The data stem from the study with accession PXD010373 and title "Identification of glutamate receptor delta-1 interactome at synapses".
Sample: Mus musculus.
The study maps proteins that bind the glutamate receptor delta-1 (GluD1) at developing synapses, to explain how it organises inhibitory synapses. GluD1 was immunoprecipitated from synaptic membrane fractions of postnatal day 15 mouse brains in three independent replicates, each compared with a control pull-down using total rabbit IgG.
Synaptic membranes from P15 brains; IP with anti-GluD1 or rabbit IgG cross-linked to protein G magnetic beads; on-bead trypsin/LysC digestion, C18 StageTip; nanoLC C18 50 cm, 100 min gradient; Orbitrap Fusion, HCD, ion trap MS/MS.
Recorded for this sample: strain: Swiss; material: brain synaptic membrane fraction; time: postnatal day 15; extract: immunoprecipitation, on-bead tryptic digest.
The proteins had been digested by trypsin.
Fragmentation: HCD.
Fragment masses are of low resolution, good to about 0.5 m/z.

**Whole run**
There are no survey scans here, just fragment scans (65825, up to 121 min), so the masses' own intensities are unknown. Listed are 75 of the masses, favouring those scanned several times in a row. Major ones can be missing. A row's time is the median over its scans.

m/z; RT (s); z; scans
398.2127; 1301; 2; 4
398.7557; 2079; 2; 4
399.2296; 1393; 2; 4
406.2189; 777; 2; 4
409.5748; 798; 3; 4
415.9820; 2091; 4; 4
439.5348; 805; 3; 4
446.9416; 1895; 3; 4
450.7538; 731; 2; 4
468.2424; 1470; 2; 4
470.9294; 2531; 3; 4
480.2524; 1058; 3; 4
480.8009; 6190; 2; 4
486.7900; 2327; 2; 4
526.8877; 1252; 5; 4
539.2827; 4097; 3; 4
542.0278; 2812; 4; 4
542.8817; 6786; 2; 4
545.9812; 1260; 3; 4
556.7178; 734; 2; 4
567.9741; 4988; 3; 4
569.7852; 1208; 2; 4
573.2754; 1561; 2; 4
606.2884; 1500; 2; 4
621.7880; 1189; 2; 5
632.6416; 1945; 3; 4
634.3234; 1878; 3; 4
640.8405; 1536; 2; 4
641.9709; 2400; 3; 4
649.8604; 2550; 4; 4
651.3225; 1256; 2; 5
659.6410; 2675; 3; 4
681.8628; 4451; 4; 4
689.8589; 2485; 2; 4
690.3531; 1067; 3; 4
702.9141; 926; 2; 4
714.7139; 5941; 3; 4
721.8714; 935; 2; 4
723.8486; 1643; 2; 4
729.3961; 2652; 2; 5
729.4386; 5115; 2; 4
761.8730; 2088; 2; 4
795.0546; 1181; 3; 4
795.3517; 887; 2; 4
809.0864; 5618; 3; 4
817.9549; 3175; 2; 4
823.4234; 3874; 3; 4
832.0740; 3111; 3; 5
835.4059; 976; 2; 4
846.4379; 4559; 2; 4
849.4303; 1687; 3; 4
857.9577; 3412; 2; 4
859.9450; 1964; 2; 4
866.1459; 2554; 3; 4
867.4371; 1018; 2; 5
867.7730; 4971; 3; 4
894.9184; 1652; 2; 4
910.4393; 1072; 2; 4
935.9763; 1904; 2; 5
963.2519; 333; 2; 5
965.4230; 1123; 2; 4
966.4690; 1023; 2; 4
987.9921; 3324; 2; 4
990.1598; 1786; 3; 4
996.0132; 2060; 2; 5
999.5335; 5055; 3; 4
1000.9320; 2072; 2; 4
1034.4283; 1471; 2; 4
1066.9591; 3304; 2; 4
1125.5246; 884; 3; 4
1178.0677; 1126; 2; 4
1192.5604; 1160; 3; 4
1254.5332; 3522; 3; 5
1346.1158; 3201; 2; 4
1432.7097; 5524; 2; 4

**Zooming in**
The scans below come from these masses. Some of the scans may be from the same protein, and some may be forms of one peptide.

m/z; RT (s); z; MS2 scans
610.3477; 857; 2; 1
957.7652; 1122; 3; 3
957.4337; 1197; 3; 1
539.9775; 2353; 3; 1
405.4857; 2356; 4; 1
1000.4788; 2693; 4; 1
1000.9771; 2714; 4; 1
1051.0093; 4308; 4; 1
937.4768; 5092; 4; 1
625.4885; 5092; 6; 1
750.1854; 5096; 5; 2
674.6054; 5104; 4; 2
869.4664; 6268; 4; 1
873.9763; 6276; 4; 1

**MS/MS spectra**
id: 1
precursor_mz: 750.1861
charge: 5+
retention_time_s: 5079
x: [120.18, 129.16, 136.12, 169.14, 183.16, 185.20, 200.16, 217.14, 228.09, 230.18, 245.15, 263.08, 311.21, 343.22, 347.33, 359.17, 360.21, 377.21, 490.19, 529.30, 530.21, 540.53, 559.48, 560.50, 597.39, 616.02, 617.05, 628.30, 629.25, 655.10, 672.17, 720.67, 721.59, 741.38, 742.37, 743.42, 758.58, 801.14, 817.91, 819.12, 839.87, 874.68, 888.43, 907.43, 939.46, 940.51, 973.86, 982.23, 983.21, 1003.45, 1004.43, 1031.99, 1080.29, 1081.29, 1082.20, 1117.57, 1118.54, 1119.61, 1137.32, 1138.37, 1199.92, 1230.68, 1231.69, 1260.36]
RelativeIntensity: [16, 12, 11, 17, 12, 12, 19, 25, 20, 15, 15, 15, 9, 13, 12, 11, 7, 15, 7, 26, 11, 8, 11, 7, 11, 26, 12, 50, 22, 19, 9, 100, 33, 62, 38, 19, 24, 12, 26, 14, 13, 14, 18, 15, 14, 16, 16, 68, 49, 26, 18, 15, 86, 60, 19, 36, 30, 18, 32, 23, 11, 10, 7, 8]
Annotation:
120.18 Imm-F
129.16 y(1)-H2O
136.12 b(2) 2+
347.33 y(3)
529.30 b(4)
530.21 b(4) 13C
559.48 b(9) 2+
597.39 y(5)
616.02 b(10) 2+
628.30 b(5)
629.25 b(5) 13C
655.10 y(17) 3+
720.67 y(19) 3+
741.38 b(6)
742.37 b(6) 13C
758.58 y(20) 3+
817.91 y(14) 2+
839.87 y(22) 3+
874.68 y(15) 2+
888.43 b(7)
982.23 y(17) 2+
1003.45 b(8)
1004.43 b(8) 13C
1031.99 y(18) 2+
1080.29 y(19) 2+
1117.57 b(9)
1118.54 b(9) 13C
1137.32 y(20) 2+
1230.68 b(10)
1231.69 b(10) 13C
Rank 1: NREEVIFDNLMLNPVSQLSHAIRENTEHLAEK [99%]
From: Centrosomal protein of 170 kDa protein B (Cep170b, Q80U49)

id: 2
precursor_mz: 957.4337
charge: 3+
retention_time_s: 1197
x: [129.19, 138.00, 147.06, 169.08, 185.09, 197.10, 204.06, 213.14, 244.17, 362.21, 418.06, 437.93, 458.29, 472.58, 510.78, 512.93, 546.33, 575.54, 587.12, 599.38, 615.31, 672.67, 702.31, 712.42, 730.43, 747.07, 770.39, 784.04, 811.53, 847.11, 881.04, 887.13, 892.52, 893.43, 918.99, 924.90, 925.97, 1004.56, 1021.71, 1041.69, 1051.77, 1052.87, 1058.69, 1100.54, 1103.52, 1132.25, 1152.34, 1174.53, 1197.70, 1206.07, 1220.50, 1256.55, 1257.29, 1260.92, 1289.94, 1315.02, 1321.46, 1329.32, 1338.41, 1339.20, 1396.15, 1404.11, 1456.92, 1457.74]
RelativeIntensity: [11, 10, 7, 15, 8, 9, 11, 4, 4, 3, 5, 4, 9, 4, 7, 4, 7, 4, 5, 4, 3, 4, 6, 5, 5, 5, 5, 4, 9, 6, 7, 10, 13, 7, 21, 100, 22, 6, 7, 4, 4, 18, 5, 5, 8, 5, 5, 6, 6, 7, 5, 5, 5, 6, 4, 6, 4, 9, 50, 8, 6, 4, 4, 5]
Annotation:
129.19 y(1)-H2O
147.06 y(1)
169.08 a(2)
197.10 b(2)
244.17 y(2)-NH3
362.21 y(3)
458.29 y(4)-NH3
546.33 y(5)
770.39 b(8)
811.53 y(14) 2+
892.52 y(24) 3+
Rank 1: VPPGSMNSHNLDQNMNDSRDDALTNK [90%]
From: Centrosomal protein of 170 kDa protein B (Cep170b, Q80U49)

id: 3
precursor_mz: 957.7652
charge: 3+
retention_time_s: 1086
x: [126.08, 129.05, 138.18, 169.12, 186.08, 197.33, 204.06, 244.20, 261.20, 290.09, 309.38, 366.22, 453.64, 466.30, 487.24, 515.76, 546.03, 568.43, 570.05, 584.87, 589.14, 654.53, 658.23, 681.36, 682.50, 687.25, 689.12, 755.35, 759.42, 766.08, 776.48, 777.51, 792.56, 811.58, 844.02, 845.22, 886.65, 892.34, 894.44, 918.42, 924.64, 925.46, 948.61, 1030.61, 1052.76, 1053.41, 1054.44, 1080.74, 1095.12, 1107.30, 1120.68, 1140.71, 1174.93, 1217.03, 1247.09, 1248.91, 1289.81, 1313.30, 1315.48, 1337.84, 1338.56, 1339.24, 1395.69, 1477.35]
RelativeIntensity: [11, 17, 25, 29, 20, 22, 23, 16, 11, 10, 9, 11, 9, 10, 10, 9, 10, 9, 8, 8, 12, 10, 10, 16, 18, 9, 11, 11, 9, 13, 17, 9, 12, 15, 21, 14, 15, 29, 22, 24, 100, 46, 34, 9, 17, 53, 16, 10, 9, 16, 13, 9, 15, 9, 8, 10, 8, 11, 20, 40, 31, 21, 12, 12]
Annotation:
129.05 y(1)-H2O
169.12 a(2)
244.20 y(2)-NH3
261.20 y(2)
759.42 y(7)-NH3
776.48 y(7)
777.51 y(7) 13C
811.58 y(14) 2+
892.34 y(24) 3+
924.64 y(25) 3+
1217.03 y(21) 2+
1337.84 y(24) 2+
Rank 1: VPPGSMNSHNLDQNMNDSRDDALTNK isolated at M+1 [80%]
From: Centrosomal protein of 170 kDa protein B (Cep170b, Q80U49), if the peptide is right

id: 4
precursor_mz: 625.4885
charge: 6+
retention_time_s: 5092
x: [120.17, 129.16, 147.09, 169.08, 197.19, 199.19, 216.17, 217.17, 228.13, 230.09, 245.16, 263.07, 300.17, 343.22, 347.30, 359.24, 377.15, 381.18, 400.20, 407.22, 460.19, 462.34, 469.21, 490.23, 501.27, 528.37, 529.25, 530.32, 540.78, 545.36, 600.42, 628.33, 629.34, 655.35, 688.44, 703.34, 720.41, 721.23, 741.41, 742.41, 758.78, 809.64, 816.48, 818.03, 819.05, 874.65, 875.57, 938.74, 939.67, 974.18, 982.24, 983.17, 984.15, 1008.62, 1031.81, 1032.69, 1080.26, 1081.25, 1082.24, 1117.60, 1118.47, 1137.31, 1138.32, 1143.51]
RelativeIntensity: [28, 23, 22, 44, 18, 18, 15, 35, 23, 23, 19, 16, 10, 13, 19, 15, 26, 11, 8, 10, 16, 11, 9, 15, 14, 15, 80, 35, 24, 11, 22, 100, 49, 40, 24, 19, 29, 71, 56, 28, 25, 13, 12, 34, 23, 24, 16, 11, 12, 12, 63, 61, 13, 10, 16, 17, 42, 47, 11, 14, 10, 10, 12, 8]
Annotation:
120.17 Imm-F
129.16 y(1)-H2O
147.09 y(1)
347.30 y(3)
400.20 b(3)
460.19 y(4)
501.27 a(4)
529.25 b(4)
530.32 b(4) 13C
628.33 b(5)
629.34 b(5) 13C
655.35 y(17) 3+
741.41 b(6)
742.41 b(6) 13C
818.03 y(14) 2+
874.65 y(15) 2+
938.74 y(16) 2+
982.24 y(17) 2+
1031.81 y(18) 2+
1080.26 y(19) 2+
1117.60 b(9)
1118.47 b(9) 13C
1137.31 y(20) 2+
Rank 1: NREEVIFDNLMLNPVSQLSHAIRENTEHLAEK isolated at M+1 [95%]
From: Centrosomal protein of 170 kDa protein B (Cep170b, Q80U49)

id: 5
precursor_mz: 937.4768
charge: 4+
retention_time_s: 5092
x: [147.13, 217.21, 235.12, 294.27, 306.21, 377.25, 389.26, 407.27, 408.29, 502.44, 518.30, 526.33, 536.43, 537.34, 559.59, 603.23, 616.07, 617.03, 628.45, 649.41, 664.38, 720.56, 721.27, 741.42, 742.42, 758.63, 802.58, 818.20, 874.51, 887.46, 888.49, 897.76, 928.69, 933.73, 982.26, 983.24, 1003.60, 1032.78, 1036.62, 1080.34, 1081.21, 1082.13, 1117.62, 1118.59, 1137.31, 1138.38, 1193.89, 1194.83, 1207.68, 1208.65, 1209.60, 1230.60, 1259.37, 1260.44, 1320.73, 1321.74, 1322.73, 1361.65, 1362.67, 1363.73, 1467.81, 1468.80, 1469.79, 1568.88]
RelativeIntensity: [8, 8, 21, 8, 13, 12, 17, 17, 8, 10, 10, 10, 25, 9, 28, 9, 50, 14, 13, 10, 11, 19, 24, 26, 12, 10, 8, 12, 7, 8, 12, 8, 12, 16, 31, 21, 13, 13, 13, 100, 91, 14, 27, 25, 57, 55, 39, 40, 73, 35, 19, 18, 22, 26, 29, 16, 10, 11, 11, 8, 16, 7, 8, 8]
The same neutral mass as scan 1, in a different charge state and at about the same time. The peaks in common include scan 1's b(10) 2+, y(14) 2+, y(15) 2+, y(17) 2+, y(19) 2+, y(19) 3+, y(20) 2+ and y(20) 3+.
Annotation:
147.13 y(1)
502.44 b(8) 2+
559.59 b(9) 2+
616.07 b(10) 2+
628.45 b(5)
720.56 y(19) 3+
741.42 b(6)
742.42 b(6) 13C
758.63 y(20) 3+
818.20 y(14) 2+
874.51 y(15) 2+
888.49 b(7)
982.26 y(17) 2+
1003.60 b(8)
1080.34 y(19) 2+
1117.62 b(9)
1137.31 y(20) 2+
1193.89 y(21) 2+
1230.60 b(10)
1259.37 y(22) 2+
1361.65 b(11)
1362.67 b(11) 13C
Rank 1: NREEVIFDNLMLNPVSQLSHAIRENTEHLAEK [90%]
From: Centrosomal protein of 170 kDa protein B (Cep170b, Q80U49)

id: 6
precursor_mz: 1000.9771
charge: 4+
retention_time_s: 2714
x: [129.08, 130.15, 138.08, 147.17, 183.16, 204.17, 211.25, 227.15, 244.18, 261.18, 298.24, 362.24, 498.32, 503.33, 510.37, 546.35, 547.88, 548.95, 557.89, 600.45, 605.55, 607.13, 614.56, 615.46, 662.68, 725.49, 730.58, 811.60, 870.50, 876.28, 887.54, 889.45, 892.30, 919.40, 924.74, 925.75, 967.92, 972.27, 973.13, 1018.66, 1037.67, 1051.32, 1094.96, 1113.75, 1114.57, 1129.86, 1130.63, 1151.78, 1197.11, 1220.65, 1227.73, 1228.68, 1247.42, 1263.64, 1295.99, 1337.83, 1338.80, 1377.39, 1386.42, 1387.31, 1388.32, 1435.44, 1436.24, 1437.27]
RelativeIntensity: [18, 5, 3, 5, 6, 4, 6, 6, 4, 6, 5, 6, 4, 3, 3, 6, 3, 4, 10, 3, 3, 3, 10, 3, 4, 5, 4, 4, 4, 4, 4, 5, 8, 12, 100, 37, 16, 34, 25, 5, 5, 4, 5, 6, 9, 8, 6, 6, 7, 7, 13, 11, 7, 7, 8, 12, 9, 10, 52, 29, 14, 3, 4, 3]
Annotation:
129.08 y(1)-H2O
147.17 y(1)
183.16 a(2)
211.25 b(2)
244.18 y(2)-NH3
261.18 y(2)
362.24 y(3)
498.32 b(5)
510.37 y(9) 2+
546.35 y(5)
614.56 b(11) 2+
725.49 b(7)
892.30 y(24) 3+
924.74 y(25) 3+
1051.32 y(18) 2+
1227.73 b(11)
1228.68 b(11) 13C
1337.83 y(24) 2+
1377.39 y(25)-H2O 2+
1386.42 y(25) 2+
Rank 1: IPEASLNFQKVPPGSMNSHNLDQNMNDSRDDALTNK isolated at M+3 [55%]; alternatively IPEASLNFQKVPPGSMNSHN(deam)LDQNMNDSRDDALTNK isolated at M+2 [15%]; alternatively IPEASLNFQKVPPGSMNSHNLDQN(deam)MNDSRDDALTNK isolated at M+2 [10%]; alternatively IPEASLNFQKVPPGSMNSHNLDQNMN(deam)DSRDDALTNK isolated at M+2 [5%]
Either deamidation, or the instrument picked a heavier isotope.
From: Centrosomal protein of 170 kDa protein B (Cep170b, Q80U49)

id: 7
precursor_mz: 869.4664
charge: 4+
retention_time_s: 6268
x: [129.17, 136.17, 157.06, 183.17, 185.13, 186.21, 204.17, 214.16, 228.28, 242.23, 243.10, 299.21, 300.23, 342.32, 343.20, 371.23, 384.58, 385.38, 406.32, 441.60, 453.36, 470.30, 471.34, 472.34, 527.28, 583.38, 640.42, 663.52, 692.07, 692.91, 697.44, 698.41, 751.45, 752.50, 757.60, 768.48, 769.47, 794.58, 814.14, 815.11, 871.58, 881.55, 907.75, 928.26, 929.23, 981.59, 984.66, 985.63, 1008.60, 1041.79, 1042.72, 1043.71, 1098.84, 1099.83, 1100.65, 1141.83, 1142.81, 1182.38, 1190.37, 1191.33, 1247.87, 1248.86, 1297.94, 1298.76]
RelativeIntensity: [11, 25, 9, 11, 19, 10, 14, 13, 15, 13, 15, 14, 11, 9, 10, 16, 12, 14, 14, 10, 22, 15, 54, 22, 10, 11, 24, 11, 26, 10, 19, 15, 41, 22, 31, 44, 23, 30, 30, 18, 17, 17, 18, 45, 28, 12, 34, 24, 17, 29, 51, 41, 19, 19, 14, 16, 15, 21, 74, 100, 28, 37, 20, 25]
Annotation:
129.17 y(1)-H2O
204.17 y(2)
214.16 a(2)
242.23 b(2)
299.21 y(3)-H2O
343.20 a(3)
371.23 b(3)
453.36 y(5)-H2O or b(4)-NH3
470.30 b(4)
471.34 y(5)
472.34 y(5) 13C
583.38 b(5)
663.52 y(14) 2+
692.07 y(15) 2+
697.44 b(6)
751.45 b(7)-NH3
752.50 b(7)-NH3 13C
757.60 y(16) 2+
768.48 b(7)
769.47 b(7) 13C
814.14 y(17) 2+
881.55 b(8)
928.26 y(19) 2+
984.66 y(11) or y(20) 2+
1041.79 y(21) 2+
1141.83 y(23) 2+
1190.37 y(24) 2+
1247.87 y(25) 2+
Rank 1: QLEVINAIVDPSLNLDLLMGNRAPSGSGQPGLGK isolated at M+1 [85%]; alternatively LQEVINAIVDPSLNLDLLMGNRAPSGSGQPGLGK isolated at M+1 [5%]
These differ by one swap of neighbours.
From: Centrosomal protein of 170 kDa protein B (Cep170b, Q80U49)

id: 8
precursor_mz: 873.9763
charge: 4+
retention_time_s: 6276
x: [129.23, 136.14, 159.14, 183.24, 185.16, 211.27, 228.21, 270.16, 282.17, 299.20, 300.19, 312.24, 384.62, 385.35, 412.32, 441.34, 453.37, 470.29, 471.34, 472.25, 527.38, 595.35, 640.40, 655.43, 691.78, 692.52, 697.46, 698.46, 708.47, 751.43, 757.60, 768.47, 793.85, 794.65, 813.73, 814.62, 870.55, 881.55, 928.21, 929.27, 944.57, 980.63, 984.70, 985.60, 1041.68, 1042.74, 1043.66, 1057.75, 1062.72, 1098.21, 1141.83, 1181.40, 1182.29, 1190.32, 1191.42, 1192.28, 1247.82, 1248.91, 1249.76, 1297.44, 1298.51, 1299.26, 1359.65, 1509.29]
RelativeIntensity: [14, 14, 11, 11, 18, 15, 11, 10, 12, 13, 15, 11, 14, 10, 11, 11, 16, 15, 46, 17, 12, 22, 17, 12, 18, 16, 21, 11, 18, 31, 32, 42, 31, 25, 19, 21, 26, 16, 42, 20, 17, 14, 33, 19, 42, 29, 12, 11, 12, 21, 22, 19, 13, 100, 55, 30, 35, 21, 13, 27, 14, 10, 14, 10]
Annotation:
129.23 y(1)-H2O
159.14 y(3) 2+
299.20 y(3)-H2O
300.19 y(6) 2+ or y(3)-NH3
453.37 y(5)-H2O or b(4)-NH3
470.29 b(4)
471.34 y(5)
472.25 y(5) 13C
697.46 b(6)
698.46 b(6) 13C
751.43 b(7)-NH3
757.60 y(16) 2+
768.47 b(7)
881.55 b(8)
928.21 y(19) 2+
980.63 b(9)
984.70 y(11) or y(20) 2+
1041.68 y(21) 2+
1098.21 y(22) 2+
1141.83 y(23) 2+
Rank 1: QLEVINAIVDP(ox)SLNLDLLMGNRAPSGSGQPGLGK isolated at M+3 [65%]
From: Centrosomal protein of 170 kDa protein B (Cep170b, Q80U49), if the peptide is right

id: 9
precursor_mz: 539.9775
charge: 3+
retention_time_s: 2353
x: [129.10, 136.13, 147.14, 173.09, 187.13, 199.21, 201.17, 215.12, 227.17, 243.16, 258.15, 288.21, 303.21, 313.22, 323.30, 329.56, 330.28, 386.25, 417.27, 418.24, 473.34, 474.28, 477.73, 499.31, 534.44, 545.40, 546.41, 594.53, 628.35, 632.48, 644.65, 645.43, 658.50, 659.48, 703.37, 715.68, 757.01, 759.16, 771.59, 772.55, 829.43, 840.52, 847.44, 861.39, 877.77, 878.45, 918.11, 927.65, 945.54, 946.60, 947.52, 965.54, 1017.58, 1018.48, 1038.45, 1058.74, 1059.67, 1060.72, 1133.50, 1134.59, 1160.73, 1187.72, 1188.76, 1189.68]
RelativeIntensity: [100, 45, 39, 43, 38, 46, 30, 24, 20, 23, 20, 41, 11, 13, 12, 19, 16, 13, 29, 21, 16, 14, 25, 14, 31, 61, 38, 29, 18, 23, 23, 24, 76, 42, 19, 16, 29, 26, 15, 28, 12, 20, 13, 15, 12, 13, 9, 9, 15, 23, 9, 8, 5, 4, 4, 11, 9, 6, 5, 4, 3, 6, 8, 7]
Annotation:
288.21 y(2)
303.21 b(3)
386.25 y(6) 2+
417.27 y(3)
473.34 y(8) 2+
534.44 precursor-H2O 3+
545.40 y(4)
594.53 y(10) 2+
645.43 a(6)
658.50 y(5)
659.48 y(5) 13C
715.68 y(12) 2+
759.16 y(13) 2+
771.59 y(6)
829.43 b(8)-H2O
847.44 b(8)
945.54 y(8)
1058.74 y(9)
1187.72 y(10)
Rank 1: TSNKEISSILKELR [99%]
From: Centrosomal protein of 170 kDa protein B (Cep170b, Q80U49)

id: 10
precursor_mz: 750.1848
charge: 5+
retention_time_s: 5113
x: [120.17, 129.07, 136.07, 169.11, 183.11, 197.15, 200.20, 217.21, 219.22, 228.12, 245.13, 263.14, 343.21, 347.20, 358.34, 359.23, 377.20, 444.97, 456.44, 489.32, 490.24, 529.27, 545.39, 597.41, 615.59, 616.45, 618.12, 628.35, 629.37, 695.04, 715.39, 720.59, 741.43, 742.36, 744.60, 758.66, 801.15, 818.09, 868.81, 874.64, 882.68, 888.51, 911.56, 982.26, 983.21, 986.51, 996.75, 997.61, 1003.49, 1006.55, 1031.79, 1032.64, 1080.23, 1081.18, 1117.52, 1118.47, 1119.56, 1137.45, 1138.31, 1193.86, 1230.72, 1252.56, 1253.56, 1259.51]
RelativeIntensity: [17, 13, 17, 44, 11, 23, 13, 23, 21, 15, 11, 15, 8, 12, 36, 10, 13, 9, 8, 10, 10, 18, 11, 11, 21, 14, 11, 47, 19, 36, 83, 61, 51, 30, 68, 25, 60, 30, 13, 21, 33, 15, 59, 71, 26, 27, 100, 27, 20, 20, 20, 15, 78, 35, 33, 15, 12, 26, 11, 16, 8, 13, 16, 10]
Same precursor as scan 1. Shared peaks include scan 1's y(14) 2+, y(15) 2+, y(17) 2+, y(18) 2+, y(19) 2+, y(19) 3+, y(20) 2+ and y(20) 3+.
Annotation:
120.17 Imm-F
129.07 y(1)-H2O
136.07 b(2) 2+
347.20 y(3)
444.97 b(7) 2+
529.27 b(4)
597.41 y(5)
628.35 b(5)
629.37 b(5) 13C
720.59 y(19) 3+
741.43 b(6)
742.36 b(6) 13C
758.66 y(20) 3+
818.09 y(14) 2+
874.64 y(15) 2+
888.51 b(7)
982.26 y(17) 2+
986.51 b(8)-NH3
1003.49 b(8)
1031.79 y(18) 2+
1080.23 y(19) 2+
1117.52 b(9)
1118.47 b(9) 13C
1137.45 y(20) 2+
1193.86 y(21) 2+
1230.72 b(10)
1259.51 y(22) 2+
Rank 1: NREEVIFDNLMLNPVSQLSHAIRENTEHLAEK [99%]
From: Centrosomal protein of 170 kDa protein B (Cep170b, Q80U49)

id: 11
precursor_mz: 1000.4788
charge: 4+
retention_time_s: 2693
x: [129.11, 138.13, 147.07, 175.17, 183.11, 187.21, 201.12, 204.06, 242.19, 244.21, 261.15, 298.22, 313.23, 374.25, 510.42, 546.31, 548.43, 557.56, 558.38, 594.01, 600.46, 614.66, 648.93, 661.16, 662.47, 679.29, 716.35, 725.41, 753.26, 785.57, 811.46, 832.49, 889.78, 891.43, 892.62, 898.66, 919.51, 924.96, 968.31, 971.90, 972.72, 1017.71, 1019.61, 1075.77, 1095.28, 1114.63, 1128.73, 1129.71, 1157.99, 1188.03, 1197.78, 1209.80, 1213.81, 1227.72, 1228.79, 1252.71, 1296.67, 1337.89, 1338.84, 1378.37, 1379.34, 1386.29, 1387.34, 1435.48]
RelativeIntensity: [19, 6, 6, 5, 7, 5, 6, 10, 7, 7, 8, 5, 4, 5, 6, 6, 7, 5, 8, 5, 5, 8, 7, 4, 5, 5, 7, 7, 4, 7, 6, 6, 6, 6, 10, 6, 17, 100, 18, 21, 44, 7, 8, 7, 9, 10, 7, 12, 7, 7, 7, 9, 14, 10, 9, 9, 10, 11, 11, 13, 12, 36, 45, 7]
Annotation:
129.11 y(1)-H2O
147.07 y(1)
183.11 a(2)
244.21 y(2)-NH3
261.15 y(2)
510.42 y(9) 2+
546.31 y(5)
725.41 b(7)
811.46 y(14) 2+
1019.61 y(9)
1128.73 b(10)
1209.80 b(11)-H2O
1227.72 b(11)
1228.79 b(11) 13C
1296.67 a(12)
1337.89 y(24) 2+
1386.29 y(25) 2+
Rank 1: IPEASLNFQKVPPGSMNSHNLDQNMNDSRDDALTNK isolated at M+1 [85%]
From: Centrosomal protein of 170 kDa protein B (Cep170b, Q80U49)

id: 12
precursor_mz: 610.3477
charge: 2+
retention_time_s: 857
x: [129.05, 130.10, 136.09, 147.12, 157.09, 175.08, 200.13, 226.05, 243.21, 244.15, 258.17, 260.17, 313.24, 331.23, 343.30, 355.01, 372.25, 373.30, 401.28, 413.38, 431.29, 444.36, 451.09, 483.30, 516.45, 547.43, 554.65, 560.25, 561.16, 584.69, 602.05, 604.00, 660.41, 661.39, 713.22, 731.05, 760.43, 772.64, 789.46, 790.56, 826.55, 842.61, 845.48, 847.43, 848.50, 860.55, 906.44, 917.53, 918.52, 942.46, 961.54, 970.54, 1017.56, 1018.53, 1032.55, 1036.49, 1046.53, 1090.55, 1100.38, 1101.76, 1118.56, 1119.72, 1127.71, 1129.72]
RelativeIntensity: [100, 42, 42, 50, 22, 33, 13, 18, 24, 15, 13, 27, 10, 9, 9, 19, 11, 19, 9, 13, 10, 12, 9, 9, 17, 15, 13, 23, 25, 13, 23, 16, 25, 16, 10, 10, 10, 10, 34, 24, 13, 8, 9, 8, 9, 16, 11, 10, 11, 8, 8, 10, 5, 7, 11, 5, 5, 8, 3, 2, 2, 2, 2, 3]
Against scan 9, the neutral mass is about 398.23 Da lighter. The peaks in common include that scan's b(8). Moved by the same mass: that scan's y(4) to 147.12 (y(1) here), y(5) to 260.17 (y(2) here), y(6) to 373.30 (y(3) here), y(8) to 547.43 (y(5) here), y(9) to 660.41 (y(6) here).
Annotation:
129.05 y(1)-H2O
147.12 y(1)
243.21 y(2)-NH3
260.17 y(2)
373.30 y(3)
431.29 b(4)
516.45 y(9) 2+
547.43 y(5)
560.25 b(5)
660.41 y(6)
760.43 b(7)
789.46 y(7)
847.43 b(8)
917.53 y(8)
942.46 b(9)-H2O
1118.56 y(10)
Rank 1: TSNKEISSILK [99%]
From: Centrosomal protein of 170 kDa protein B (Cep170b, Q80U49)

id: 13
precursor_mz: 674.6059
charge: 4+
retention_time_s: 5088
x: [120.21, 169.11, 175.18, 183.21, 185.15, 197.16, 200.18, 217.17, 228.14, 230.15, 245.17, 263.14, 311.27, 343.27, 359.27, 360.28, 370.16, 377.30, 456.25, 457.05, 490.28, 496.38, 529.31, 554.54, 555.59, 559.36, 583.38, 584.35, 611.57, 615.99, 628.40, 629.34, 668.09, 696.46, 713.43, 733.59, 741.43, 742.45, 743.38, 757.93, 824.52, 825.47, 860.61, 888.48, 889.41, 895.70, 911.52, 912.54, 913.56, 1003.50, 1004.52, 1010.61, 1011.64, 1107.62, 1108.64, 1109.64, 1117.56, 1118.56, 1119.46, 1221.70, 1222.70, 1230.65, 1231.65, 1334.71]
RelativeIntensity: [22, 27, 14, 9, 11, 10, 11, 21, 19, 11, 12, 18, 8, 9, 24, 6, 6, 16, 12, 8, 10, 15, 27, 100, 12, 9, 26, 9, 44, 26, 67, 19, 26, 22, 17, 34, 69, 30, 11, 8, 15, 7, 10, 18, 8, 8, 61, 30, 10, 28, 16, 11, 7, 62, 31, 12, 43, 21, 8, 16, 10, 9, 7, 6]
Relative to scan 5, the neutral mass is about 1051.48 Da lighter. Recurring here: that scan's b(5), b(6), b(7), b(8), b(9), b(10) and b(10) 2+. Shifted by that mass, divided by the ion's charge: that scan's y(17) 2+ to 456.25 (y(8) 2+ here), y(19) 2+ to 554.54 (y(10) 2+ here), y(20) 2+ to 611.57 (y(11) 2+ here), y(21) 2+ to 668.09 (y(12) 2+ here), y(22) 2+ to 733.59 (y(13) 2+ here).
Annotation:
120.21 Imm-F
175.18 y(1)
359.27 y(3)
360.28 y(3) 13C
456.25 y(8) 2+
496.38 y(4)
529.31 b(4)
554.54 y(10) 2+
583.38 y(5)
584.35 y(5) 13C
611.57 y(11) 2+
615.99 b(10) 2+
628.40 b(5)
629.34 b(5) 13C
668.09 y(12) 2+
696.46 y(6)
713.43 a(6)
733.59 y(13) 2+
741.43 b(6)
742.45 b(6) 13C
824.52 y(7)
825.47 y(7) 13C
888.48 b(7)
889.41 b(7) 13C
895.70 y(16)-H2O 2+
911.52 y(8)
912.54 y(8) 13C
1003.50 b(8)
1004.52 b(8) 13C
1010.61 y(9)
1011.64 y(9) 13C
1107.62 y(10)
1108.64 y(10) 13C
1117.56 b(9)
1118.56 b(9) 13C
1221.70 y(11)
1222.70 y(11) 13C
1230.65 b(10)
1231.65 b(10) 13C
1334.71 y(12)
Rank 1: NREEVIFDNLMLNPVSQLSHAIR [99%]
From: Centrosomal protein of 170 kDa protein B (Cep170b, Q80U49)

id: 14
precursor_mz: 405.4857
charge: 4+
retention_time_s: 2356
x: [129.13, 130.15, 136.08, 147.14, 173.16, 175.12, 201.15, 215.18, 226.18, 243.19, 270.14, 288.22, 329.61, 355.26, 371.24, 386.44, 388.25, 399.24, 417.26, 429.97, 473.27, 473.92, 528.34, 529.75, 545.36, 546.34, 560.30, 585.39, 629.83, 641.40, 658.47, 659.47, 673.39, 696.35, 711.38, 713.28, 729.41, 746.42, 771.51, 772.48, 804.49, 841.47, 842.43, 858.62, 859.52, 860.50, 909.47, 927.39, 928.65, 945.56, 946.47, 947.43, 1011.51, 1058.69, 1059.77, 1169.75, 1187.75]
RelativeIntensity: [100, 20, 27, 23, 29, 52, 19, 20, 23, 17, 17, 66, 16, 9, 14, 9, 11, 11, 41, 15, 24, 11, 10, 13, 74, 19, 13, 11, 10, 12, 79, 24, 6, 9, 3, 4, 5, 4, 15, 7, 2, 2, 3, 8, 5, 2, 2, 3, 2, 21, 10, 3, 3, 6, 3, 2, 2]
Annotation:
175.12 y(1)
270.14 y(2)-H2O
288.22 y(2)
386.44 y(6) 2+
399.24 y(3)-H2O
417.26 y(3)
429.97 y(7) 2+
473.27 y(8) 2+
528.34 y(4)-NH3 or b(10)-H2O 2+
529.75 y(9) 2+
545.36 y(4)
546.34 y(4) 13C
560.30 b(5)
585.39 y(10)-H2O 2+
641.40 y(5)-NH3
658.47 y(5)
659.47 y(5) 13C
673.39 b(6)
771.51 y(6)
772.48 y(6) 13C
858.62 y(7)
859.52 y(7) 13C
928.65 y(8)-NH3
945.56 y(8)
946.47 y(8) 13C
1058.69 y(9)
1059.77 y(9) 13C
1169.75 y(10)-H2O
1187.75 y(10)
Rank 1: TSNKEISSILKELR isolated at M+1 [99%]
From: Centrosomal protein of 170 kDa protein B (Cep170b, Q80U49)

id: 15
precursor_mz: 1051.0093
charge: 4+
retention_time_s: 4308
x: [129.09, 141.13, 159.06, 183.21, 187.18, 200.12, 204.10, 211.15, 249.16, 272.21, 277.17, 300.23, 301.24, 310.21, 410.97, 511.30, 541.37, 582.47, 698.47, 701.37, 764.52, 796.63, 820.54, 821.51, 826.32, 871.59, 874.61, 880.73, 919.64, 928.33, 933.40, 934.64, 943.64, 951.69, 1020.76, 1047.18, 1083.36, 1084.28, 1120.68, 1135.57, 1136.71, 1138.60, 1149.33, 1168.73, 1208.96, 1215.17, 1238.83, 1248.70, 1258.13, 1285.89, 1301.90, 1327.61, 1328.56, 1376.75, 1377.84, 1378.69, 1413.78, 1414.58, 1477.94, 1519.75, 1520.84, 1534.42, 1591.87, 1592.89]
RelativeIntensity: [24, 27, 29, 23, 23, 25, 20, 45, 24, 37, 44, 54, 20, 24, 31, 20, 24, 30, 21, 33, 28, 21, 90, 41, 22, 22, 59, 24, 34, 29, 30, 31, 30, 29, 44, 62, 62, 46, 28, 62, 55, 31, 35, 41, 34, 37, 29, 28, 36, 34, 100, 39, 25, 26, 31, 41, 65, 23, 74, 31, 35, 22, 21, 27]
Annotation: -
Rank 1: unassigned

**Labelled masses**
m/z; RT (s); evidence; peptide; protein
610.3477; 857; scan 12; TSNKEISSILK; Cep170b
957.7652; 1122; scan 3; VPPGSMNSHNLDQNMNDSRDDALTNK isolated at M+1 (uncertain); Cep170b, if the peptide is right
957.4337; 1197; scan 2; VPPGSMNSHNLDQNMNDSRDDALTNK; Cep170b
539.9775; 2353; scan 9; TSNKEISSILKELR; Cep170b
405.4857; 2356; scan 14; TSNKEISSILKELR isolated at M+1; Cep170b
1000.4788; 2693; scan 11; IPEASLNFQKVPPGSMNSHNLDQNMNDSRDDALTNK isolated at M+1; Cep170b
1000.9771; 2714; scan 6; IPEASLNFQKVPPGSMNSHNLDQNMNDSRDDALTNK isolated at M+3 (uncertain); Cep170b
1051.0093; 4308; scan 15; no label; -
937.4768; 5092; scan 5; NREEVIFDNLMLNPVSQLSHAIRENTEHLAEK; Cep170b
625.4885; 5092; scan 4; NREEVIFDNLMLNPVSQLSHAIRENTEHLAEK isolated at M+1; Cep170b
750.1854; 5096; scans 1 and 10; NREEVIFDNLMLNPVSQLSHAIRENTEHLAEK; Cep170b
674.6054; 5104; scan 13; NREEVIFDNLMLNPVSQLSHAIR; Cep170b
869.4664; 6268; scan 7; QLEVINAIVDPSLNLDLLMGNRAPSGSGQPGLGK isolated at M+1; Cep170b
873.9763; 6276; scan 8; QLEVINAIVDP(ox)SLNLDLLMGNRAPSGSGQPGLGK isolated at M+3 (uncertain); Cep170b, if the peptide is right

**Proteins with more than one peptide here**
- Scans 1, 2, 4, 5, 6, 7, 9, 10, 11, 12, 13 and 14: 7 peptides of Centrosomal protein of 170 kDa protein B (Cep170b, Q80U49). These scans cover residues 1371-1406, 1411-1442, 1472-1485 and 1490-1523 of its 1574 residues. Scans 3 and 8 may belong here too.